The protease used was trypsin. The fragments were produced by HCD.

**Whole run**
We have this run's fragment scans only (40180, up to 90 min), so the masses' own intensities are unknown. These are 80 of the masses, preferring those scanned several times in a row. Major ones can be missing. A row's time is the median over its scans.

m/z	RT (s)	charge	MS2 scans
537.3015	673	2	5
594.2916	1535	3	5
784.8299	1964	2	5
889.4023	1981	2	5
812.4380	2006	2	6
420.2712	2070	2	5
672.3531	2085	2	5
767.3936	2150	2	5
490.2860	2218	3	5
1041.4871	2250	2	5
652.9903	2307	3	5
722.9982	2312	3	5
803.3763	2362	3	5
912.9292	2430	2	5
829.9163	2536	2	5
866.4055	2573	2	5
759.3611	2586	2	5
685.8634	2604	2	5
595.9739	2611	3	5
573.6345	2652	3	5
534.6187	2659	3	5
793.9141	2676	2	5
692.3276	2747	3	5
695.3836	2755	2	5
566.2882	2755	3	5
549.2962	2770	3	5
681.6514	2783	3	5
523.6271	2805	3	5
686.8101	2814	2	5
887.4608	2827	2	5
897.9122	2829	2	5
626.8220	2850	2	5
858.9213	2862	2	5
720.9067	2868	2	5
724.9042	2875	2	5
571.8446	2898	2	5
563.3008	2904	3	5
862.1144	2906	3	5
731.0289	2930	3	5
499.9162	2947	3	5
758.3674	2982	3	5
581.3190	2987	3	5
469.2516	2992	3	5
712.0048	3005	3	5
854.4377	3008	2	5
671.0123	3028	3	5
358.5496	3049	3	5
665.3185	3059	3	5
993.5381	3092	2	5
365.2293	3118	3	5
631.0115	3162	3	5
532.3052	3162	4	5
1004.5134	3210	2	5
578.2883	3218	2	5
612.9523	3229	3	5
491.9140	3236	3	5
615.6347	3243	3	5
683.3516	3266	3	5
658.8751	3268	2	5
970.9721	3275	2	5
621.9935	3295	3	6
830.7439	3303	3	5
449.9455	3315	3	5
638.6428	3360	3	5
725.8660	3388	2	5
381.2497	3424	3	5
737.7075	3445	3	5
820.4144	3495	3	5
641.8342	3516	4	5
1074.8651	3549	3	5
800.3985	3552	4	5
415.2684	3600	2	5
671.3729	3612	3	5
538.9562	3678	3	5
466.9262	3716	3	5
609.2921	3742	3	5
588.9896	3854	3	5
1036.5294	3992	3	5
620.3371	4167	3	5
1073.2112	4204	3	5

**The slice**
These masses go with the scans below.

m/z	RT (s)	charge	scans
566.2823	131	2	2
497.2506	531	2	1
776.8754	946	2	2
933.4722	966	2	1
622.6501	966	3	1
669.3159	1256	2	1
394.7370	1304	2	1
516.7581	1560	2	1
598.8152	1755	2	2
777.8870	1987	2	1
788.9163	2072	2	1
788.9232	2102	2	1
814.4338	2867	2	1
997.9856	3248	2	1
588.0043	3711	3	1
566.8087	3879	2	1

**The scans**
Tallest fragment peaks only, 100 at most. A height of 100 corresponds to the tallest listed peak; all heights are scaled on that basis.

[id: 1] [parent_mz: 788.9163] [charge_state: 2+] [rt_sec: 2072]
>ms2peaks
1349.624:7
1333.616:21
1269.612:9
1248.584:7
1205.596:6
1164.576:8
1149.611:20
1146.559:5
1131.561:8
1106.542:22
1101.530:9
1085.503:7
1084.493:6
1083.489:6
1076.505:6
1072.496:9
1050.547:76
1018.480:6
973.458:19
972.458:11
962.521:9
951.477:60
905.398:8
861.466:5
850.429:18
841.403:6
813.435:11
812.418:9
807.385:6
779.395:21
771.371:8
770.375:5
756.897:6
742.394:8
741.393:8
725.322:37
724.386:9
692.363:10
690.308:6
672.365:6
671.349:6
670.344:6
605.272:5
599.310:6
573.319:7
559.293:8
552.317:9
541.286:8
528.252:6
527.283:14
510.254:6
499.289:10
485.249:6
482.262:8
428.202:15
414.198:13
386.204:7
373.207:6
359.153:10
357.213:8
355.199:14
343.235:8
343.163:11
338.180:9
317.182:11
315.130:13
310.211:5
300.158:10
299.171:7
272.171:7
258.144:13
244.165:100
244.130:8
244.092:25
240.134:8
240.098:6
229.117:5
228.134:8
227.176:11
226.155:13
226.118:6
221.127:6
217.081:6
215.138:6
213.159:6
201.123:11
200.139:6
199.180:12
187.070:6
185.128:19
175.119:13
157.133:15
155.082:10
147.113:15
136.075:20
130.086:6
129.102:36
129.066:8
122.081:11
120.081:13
Ranked matches:
  LADQVVTASGYVEPK - 99%
Labelled peaks:
129.102	y1-H2O
130.086	y1-NH3
136.075	Imm-Y
147.113	y1
157.133	a2
185.128	b2
226.155	y2-H2O
244.165	y2
300.158	b3
315.130	ADQ internal
343.163	DQV internal
355.199	y3-H2O
373.207	y3
414.198	ADQV internal
499.289	a5
510.254	b5-NH3
527.283	b5
692.363	y6
779.395	y7
850.429	y8
951.477	y9
1050.547	y10
1149.611	y11

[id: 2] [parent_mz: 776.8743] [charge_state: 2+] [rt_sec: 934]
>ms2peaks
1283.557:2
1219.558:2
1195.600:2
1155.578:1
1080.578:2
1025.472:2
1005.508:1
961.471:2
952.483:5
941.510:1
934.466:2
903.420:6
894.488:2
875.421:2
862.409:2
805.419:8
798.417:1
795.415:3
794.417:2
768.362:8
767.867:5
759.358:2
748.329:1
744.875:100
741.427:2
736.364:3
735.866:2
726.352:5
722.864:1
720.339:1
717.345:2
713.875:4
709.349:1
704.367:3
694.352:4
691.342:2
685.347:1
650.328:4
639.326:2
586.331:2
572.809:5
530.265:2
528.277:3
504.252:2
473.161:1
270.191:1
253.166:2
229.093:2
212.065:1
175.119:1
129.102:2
Ranked matches:
  NNEDKFTSLGTGNR - 99%
Labelled peaks:
175.119	y1
212.065	b2-NH3
229.093	b2
473.161	b4
504.252	y5
704.367	y7
748.329	b6
767.867	parent-H2O++
768.362	parent-NH3++
805.419	y8
934.466	y9-H2O
952.483	y9
1080.578	y10
1195.600	y11

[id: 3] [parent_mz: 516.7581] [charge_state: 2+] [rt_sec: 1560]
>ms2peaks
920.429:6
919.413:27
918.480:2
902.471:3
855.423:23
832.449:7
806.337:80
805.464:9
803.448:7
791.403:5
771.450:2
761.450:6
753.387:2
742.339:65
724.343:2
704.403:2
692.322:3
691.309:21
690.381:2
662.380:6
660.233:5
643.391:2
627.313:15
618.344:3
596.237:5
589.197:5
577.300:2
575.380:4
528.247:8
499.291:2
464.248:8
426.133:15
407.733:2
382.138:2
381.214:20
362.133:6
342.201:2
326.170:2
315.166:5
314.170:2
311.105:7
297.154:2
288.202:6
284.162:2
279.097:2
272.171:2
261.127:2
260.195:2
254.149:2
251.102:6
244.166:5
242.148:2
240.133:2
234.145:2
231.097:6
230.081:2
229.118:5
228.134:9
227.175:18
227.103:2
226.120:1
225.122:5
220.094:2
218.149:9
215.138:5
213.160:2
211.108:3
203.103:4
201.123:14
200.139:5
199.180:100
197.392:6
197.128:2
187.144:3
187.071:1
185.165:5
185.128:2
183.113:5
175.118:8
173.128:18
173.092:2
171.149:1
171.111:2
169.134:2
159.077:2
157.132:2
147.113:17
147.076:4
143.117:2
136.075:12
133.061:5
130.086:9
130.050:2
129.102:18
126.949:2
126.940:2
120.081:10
Ranked matches:
  LLDYM[Oxidation]YAK - 99%
Labelled peaks:
129.102	y1-H2O
130.086	y1-NH3
136.075	Imm-Y
147.113	y1
199.180	a2
200.139	y2-H2O
201.123	y2-NH3
218.149	y2
227.175	b2
229.118	LD internal
251.102	DY-CO internal
279.097	DY internal
311.105	YM[Oxidation] internal
342.201	b3
381.214	y3
426.133	DYM[Oxidation] internal
464.248	y4-CH4SO
528.247	y4
589.197	DYM[Oxidation]Y internal
627.313	y5-CH4SO
691.309	y5
742.339	y6-CH4SO
806.337	y6
855.423	y7-CH4SO
919.413	y7

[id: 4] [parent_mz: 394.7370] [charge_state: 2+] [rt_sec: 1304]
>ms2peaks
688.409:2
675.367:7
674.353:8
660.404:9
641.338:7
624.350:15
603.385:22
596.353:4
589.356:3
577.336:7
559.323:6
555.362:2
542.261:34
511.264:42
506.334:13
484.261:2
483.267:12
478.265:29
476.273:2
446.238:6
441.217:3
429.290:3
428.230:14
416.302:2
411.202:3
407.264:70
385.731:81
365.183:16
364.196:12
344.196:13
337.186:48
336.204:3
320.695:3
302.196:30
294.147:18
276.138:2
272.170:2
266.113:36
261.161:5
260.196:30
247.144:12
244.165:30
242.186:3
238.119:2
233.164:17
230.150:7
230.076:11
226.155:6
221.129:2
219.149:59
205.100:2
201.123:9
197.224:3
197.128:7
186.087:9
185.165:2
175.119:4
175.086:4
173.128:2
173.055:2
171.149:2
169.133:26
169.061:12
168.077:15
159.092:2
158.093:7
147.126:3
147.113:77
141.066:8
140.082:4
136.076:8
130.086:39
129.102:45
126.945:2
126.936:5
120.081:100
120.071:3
Ranked matches:
  QGPVFIK - 98%
Labelled peaks:
120.081	Imm-F
129.102	y1-H2O
130.086	y1-NH3
147.113	y1
158.093	a2
168.077	b2-H2O
169.061	b2-NH3
169.133	PV-CO internal
186.087	b2
197.128	PV internal
219.149	VF-CO internal
233.164	FI-CO internal
242.186	y2-H2O
247.144	VF internal
260.196	y2
261.161	FI internal
266.113	b3-NH3
302.196	y5++
344.196	PVF internal
364.196	b4-H2O
365.183	b4-NH3
385.731	parent-H2O++
407.264	y3
506.334	y4
511.264	b5-H2O
603.385	y5
624.350	b6-H2O
660.404	y6

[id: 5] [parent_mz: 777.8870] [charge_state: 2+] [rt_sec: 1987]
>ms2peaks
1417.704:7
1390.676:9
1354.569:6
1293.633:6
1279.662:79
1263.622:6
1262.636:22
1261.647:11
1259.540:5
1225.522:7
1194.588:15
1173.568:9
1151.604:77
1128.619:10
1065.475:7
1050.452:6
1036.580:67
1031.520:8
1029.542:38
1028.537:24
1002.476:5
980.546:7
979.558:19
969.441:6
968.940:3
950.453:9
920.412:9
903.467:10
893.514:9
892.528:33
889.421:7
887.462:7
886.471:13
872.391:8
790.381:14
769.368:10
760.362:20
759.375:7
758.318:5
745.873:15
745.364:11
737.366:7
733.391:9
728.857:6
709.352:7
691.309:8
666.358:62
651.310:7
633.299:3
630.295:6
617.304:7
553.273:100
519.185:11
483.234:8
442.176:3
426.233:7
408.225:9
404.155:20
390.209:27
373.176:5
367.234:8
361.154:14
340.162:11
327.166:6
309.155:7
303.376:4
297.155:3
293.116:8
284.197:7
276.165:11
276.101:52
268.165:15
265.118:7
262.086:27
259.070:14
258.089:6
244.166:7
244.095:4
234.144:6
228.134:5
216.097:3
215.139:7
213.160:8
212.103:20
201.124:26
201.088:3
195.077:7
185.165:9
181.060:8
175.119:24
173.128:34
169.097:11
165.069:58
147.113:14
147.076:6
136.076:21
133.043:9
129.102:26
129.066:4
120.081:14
Ranked matches:
  M[Oxidation]QQDGSLLIYNTR - 90%
Labelled peaks:
136.076	Imm-Y
173.128	SL-CO internal
175.119	y1
201.124	SL internal
212.103	b2-CH4SO
216.097	NT internal
258.089	b2-H2O
259.070	b2-NH3
276.101	b2
276.165	y2
340.162	b3-CH4SO
390.209	y3
404.155	b3
519.185	b4
553.273	y4
666.358	y5
758.318	b7-H2O
769.368	parent-NH3++
872.391	b8-NH3
892.528	y7
979.558	y8
1036.580	y9
1151.604	y10
1261.647	y11-H2O
1262.636	y11-NH3
1279.662	y11

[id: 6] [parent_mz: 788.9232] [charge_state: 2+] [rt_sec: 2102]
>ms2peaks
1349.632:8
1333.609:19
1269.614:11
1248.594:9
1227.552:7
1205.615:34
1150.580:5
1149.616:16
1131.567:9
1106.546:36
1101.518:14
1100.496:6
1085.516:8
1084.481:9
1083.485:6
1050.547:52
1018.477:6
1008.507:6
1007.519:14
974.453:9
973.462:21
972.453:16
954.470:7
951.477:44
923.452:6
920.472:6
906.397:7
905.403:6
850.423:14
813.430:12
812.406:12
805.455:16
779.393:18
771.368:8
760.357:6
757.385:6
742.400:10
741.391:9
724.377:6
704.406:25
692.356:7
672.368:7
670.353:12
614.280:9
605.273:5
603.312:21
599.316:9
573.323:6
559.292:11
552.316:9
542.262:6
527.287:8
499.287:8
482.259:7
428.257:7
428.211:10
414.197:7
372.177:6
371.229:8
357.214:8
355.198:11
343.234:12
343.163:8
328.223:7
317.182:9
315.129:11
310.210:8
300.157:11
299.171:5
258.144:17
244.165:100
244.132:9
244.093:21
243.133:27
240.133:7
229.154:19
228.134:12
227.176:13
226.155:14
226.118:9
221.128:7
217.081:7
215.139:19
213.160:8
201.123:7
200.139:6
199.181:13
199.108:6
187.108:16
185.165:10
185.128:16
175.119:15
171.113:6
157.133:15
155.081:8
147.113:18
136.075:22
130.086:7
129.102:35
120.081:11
Same precursor as scan 1. Recurring here: that scan's y1, y2, y6, y7, y8, y9, y10 and y11.
Ranked matches:
  LADQVVTASGYVEPK - 90%
Labelled peaks:
129.102	y1-H2O
130.086	y1-NH3
136.075	Imm-Y
147.113	y1
157.133	a2
185.128	b2
226.155	y2-H2O
244.165	y2
300.157	b3
315.129	ADQ internal
343.163	DQV internal
355.198	y3-H2O
371.229	VVTA internal
414.197	ADQV internal
428.211	b4
499.287	a5
527.287	b5
692.356	y6
779.393	y7
850.423	y8
951.477	y9
1050.547	y10
1149.616	y11

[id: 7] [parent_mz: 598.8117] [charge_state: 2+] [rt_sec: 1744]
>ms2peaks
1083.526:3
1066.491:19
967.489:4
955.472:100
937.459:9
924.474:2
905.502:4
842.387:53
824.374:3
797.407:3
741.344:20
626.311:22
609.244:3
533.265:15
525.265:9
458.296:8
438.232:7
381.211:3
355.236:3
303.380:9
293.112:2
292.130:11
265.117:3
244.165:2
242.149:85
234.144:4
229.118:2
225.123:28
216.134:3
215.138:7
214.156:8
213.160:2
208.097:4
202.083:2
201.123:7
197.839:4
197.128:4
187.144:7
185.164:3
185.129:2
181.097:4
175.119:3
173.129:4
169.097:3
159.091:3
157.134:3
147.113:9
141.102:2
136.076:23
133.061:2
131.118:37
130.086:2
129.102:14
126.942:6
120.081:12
Ranked matches:
  LQITDTSGFSK - 99%
Labelled peaks:
120.081	Imm-F
129.102	y1-H2O
130.086	y1-NH3
147.113	y1
187.144	IT-CO internal
197.128	IT-H2O internal
214.156	a2
215.138	IT internal
216.134	y2-H2O
225.123	b2-NH3
234.144	y2
242.149	b2
292.130	SGF internal
355.236	b3
381.211	y3
438.232	y4
525.265	y5
533.265	y10-H2O++
626.311	y6
741.344	y7
824.374	y8-H2O
842.387	y8
937.459	y9-H2O
955.472	y9
1066.491	y10-NH3
1083.526	y10

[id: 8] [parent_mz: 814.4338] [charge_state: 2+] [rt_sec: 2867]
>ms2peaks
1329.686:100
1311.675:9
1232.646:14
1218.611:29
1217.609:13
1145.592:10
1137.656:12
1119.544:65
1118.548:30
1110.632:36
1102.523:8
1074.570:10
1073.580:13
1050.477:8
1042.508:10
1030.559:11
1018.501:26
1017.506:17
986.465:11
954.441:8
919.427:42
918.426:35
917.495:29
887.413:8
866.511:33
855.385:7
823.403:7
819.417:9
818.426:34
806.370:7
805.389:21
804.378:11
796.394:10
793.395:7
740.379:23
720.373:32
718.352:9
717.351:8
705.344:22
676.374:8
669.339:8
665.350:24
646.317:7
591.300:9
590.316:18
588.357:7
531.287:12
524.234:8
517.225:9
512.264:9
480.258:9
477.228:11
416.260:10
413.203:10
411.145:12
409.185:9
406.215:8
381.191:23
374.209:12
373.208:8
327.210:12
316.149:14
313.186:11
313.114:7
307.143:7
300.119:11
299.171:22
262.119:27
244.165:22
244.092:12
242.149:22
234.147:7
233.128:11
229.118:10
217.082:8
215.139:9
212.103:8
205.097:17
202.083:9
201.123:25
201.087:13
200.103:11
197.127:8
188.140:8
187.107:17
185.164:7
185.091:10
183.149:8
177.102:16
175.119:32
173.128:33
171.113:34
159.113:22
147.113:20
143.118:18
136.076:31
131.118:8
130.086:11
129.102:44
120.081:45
Ranked matches:
  VAQPSDIVLDLNESK - 99%
Labelled peaks:
129.102	y1-H2O
130.086	y1-NH3
143.118	a2
147.113	y1
171.113	b2
234.147	y2
299.171	b3
300.119	PSD internal
316.149	SDI internal
413.203	PSDI internal
477.228	y4
590.316	y5
665.350	y12++
705.344	y6
720.373	y13-H2O++
793.395	b8-NH3
818.426	y7
917.495	y8
1030.559	y9
1145.592	y10
1232.646	y11
1311.675	y12-H2O
1329.686	y12
Likely interfering peptide: GFGFVTVNSADDIQR (2+, m/z 813.40): y1 175.119, b2 205.097, b3 262.119, b4 409.185, y3 416.260, y4 531.287, y5 646.317, y6 717.351, y8 918.426, y10 1118.548, y11 1217.609

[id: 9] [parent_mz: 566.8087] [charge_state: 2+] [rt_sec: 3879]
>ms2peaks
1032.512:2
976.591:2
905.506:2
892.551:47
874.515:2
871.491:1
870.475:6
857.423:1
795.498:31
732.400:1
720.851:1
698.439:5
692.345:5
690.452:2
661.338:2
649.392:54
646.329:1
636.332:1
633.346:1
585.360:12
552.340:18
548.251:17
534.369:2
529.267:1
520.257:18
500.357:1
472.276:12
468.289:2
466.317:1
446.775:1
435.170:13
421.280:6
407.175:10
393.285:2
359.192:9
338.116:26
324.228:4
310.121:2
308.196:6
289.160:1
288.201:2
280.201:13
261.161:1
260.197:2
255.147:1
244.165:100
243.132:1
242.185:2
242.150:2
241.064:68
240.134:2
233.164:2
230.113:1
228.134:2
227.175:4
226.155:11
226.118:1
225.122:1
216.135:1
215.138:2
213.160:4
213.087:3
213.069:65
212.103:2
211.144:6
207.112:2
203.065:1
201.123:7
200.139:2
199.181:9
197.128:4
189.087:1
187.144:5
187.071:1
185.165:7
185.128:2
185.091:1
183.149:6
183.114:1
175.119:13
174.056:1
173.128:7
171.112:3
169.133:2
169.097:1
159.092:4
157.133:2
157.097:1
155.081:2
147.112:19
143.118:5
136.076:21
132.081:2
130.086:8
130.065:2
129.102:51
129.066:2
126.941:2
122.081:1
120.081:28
Ranked matches:
  C[Pyro-carbamidomethyl]PPPLILDPK - 75%
  other - 25%
Labelled peaks:
129.102	y1-H2O
130.086	y1-NH3
147.112	y1
183.149	PL-CO internal
185.091	DP-CO internal
199.181	LI-CO internal
211.144	PL internal
213.069	a2
213.087	DP internal
226.155	y2-H2O
227.175	LI internal
241.064	b2
244.165	y2
308.196	PPL internal
310.121	a3
324.228	PLI internal
338.116	b3
359.192	y3
407.175	a4
421.280	PPLI internal
435.170	b4
446.775	y8++
472.276	y4
520.257	a5
548.251	b5
552.340	PLILD internal
585.360	y5
633.346	a6
649.392	PPLILD internal
661.338	b6
698.439	y6
795.498	y7
892.551	y8

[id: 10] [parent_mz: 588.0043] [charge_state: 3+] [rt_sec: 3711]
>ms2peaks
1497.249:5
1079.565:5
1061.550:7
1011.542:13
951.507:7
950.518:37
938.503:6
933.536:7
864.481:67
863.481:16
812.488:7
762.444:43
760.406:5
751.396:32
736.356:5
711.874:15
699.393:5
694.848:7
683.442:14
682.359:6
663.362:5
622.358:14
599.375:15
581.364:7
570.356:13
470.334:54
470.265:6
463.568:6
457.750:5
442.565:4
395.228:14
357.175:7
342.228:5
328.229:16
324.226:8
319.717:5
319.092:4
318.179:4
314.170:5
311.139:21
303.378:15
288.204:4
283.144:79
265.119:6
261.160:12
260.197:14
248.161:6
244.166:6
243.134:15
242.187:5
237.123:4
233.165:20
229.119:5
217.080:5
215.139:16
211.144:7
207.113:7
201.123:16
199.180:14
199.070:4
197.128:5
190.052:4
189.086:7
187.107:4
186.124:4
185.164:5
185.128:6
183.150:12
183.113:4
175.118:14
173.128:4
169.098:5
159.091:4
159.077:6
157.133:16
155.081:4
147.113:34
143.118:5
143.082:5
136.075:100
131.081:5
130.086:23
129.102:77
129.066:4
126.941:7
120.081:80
Ranked matches:
  KKLEALESTYEPLLK - 99%
Labelled peaks:
129.102	b2++
130.086	y1-NH3
136.075	Imm-Y
147.113	y1
242.187	y2-H2O
260.197	y2
314.170	LEA internal
324.226	PLL internal
342.228	b6++
470.334	y4
570.356	b5
581.364	y5-H2O
599.375	y5
683.442	b6
762.444	y6
812.488	b7
863.481	y7
950.518	y8
1061.550	y9-H2O
1079.565	y9

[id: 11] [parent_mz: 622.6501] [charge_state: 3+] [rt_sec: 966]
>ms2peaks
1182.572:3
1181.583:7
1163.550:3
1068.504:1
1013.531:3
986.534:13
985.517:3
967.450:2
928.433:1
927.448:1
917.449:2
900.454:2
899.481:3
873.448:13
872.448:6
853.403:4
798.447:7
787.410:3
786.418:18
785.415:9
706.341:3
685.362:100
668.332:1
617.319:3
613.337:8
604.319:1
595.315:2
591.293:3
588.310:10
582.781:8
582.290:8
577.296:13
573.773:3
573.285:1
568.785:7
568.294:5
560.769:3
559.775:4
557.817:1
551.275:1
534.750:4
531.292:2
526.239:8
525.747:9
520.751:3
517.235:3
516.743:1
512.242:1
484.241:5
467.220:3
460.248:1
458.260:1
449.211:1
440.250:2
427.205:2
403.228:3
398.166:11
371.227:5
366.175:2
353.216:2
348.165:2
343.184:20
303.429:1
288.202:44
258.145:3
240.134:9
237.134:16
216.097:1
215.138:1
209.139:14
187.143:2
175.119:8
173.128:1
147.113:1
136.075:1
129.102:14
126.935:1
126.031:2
Ranked matches: no confident match

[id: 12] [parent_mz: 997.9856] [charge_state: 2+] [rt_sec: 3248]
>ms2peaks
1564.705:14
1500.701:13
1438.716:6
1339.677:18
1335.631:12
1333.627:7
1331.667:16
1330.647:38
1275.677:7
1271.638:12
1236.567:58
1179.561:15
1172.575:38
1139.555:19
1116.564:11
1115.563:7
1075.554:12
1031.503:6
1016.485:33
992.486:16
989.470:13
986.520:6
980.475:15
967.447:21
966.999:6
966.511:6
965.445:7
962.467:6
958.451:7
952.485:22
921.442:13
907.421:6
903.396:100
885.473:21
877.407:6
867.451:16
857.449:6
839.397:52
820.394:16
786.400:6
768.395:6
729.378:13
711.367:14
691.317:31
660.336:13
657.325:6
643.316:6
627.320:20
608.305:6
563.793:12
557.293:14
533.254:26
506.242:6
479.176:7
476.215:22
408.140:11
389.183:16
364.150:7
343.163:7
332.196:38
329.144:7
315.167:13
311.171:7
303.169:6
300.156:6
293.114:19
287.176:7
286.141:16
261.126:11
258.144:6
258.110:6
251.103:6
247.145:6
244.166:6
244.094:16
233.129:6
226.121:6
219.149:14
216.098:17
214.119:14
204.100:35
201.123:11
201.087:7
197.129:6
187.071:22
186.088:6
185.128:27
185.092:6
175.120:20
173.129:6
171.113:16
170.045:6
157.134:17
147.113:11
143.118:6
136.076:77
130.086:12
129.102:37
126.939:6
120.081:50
Ranked matches:
  AIFVNDVGYLPDGTPM[Oxidation]NR - 99%
Labelled peaks:
120.081	Imm-F
136.076	Imm-Y
157.134	a2
175.120	y1
185.128	b2
329.144	VND internal
332.196	b3
476.215	FVND internal
533.254	y4
627.320	y6-CH4SO
643.316	b6-NH3
660.336	b6
691.317	y6
839.397	y8-CH4SO
903.396	y8
952.485	y9-CH4SO
962.467	y17++
989.470	parent-NH3++
1016.485	y9
1075.554	b10-NH3
1172.575	y11-CH4SO
1179.561	y10
1236.567	y11
1271.638	y12-CH4SO
1335.631	y12
1500.701	y14-CH4SO
1564.705	y14

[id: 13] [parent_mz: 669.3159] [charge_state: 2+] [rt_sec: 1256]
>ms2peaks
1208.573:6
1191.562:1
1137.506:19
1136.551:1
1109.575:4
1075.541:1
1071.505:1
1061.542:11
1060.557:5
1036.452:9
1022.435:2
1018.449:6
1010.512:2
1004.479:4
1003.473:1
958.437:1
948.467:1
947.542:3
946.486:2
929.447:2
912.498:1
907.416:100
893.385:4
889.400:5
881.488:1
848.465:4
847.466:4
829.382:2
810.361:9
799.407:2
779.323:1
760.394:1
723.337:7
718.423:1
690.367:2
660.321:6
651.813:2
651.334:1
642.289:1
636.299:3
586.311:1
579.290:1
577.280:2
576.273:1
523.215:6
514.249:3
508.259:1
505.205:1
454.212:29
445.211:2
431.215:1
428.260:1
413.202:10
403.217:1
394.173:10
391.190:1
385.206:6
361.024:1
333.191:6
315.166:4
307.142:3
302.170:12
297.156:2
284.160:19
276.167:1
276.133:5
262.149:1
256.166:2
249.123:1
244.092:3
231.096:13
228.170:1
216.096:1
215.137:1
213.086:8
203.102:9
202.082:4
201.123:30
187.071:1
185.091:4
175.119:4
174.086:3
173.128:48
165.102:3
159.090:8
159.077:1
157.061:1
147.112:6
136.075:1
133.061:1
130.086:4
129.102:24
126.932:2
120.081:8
Ranked matches:
  SLTEPSSLESC[Carbamidomethyl]K - 99%
Labelled peaks:
129.102	y1-H2O
130.086	y1-NH3
147.112	y1
173.128	a2
185.091	PS internal
201.123	b2
203.102	TE-CO internal
213.086	TE-H2O internal
215.137	LT internal
231.096	TE internal
284.160	b3-H2O
302.170	b3
307.142	y2
385.206	PSSL internal
394.173	y3
403.217	a4
413.202	b4-H2O
431.215	b4
445.211	y8-H2O++
454.212	y8++
505.205	y4-H2O
514.249	PSSLE internal
523.215	y4
636.299	y5
723.337	y6
810.361	y7
889.400	y8-H2O
907.416	y8
1018.449	y9-H2O
1036.452	y9
1137.506	y10

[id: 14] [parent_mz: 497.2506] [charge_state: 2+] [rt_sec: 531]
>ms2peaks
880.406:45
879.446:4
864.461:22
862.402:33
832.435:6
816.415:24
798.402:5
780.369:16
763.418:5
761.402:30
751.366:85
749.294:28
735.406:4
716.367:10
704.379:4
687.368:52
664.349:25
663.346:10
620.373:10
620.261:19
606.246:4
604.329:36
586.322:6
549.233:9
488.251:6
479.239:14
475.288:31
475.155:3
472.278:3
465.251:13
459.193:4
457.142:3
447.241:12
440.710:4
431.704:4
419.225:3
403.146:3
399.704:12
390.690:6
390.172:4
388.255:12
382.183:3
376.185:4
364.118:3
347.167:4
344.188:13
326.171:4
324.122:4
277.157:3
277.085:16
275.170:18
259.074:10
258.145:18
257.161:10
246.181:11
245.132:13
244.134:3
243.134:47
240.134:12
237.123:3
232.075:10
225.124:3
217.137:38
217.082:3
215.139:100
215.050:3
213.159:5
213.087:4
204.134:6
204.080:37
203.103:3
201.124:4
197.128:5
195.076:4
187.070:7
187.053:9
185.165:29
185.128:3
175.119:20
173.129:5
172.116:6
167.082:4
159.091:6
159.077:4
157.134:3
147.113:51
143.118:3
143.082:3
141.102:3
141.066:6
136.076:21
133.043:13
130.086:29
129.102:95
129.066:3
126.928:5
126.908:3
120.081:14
Ranked matches:
  LEM[Oxidation]ESLQK - 99%
Labelled peaks:
129.102	y1-H2O
130.086	y1-NH3
147.113	y1
215.139	a2
225.124	b2-H2O
243.134	b2
257.161	y2-H2O
258.145	y2-NH3
275.170	y2
326.171	b3-CH4SO
344.188	y6-CH4SO++
364.118	M[Oxidation]ES internal
376.185	y6++
388.255	y3
390.172	b3
431.704	y7-H2O++
440.710	y7++
465.251	parent-CH4SO++
475.288	y4
488.251	parent-H2O++
586.322	y5-H2O
604.329	y5
606.246	b5
687.368	y6-CH4SO
751.366	y6
816.415	y7-CH4SO
862.402	y7-H2O
880.406	y7

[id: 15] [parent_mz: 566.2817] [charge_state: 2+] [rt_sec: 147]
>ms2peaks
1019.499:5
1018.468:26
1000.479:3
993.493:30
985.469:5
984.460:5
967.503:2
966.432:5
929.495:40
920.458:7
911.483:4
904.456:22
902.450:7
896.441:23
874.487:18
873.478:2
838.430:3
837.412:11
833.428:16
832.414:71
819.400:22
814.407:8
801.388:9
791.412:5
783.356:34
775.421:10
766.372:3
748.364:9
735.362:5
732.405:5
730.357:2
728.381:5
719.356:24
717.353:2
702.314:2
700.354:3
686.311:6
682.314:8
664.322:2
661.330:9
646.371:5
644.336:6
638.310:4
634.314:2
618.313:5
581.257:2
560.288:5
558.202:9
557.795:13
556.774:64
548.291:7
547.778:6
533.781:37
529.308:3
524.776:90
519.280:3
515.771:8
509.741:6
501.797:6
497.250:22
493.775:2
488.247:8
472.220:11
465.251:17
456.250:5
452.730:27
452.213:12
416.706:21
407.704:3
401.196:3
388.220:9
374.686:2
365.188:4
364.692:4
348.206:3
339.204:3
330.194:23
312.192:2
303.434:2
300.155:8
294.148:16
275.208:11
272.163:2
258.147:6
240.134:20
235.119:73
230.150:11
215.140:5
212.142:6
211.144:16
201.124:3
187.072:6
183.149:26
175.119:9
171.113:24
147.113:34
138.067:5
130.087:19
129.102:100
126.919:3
Ranked matches:
  IGEPTDEDKK - 98%
Labelled peaks:
129.102	y1-H2O
130.087	y1-NH3
147.113	y1
171.113	b2
272.163	a3
275.208	y2
300.155	b3
407.704	y7-H2O++
416.706	y7++
472.220	y8-H2O++
509.741	y9++
519.280	y4
634.314	y5
717.353	y6-H2O
735.362	y6
814.407	y7-H2O
832.414	y7
1018.468	y9

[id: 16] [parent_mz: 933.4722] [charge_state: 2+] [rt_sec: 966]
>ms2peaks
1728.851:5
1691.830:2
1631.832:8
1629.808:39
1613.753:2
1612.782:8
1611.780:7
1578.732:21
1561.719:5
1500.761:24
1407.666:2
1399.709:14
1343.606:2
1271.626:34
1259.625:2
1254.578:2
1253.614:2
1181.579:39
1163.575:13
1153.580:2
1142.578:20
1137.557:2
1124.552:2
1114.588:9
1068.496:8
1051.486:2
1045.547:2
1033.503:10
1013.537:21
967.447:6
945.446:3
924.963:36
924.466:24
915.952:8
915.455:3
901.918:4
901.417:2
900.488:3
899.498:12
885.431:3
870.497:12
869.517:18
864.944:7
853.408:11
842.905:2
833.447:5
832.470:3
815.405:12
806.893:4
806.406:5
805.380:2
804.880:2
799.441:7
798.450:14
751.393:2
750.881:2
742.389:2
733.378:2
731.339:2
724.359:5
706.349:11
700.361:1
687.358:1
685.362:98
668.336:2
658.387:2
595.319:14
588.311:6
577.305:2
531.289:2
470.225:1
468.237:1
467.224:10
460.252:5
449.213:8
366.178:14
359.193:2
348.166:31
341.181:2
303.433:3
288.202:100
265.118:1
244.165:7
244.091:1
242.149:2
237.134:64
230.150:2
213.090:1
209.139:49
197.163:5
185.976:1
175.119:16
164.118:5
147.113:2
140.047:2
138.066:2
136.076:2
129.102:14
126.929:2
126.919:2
Ranked matches: not identified

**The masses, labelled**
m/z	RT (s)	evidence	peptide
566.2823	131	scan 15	IGEPTDEDKK
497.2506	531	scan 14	LEM[Oxidation]ESLQK
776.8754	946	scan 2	NNEDKFTSLGTGNR
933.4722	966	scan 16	no label
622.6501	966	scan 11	no label
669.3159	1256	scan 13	SLTEPSSLESC[Carbamidomethyl]K
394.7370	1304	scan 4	QGPVFIK
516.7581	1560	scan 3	LLDYM[Oxidation]YAK
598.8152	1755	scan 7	LQITDTSGFSK
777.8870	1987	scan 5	M[Oxidation]QQDGSLLIYNTR
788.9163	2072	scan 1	LADQVVTASGYVEPK
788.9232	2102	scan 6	LADQVVTASGYVEPK
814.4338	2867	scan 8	VAQPSDIVLDLNESK
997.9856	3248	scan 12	AIFVNDVGYLPDGTPM[Oxidation]NR
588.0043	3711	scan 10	KKLEALESTYEPLLK
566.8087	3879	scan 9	C[Pyro-carbamidomethyl]PPPLILDPK (uncertain)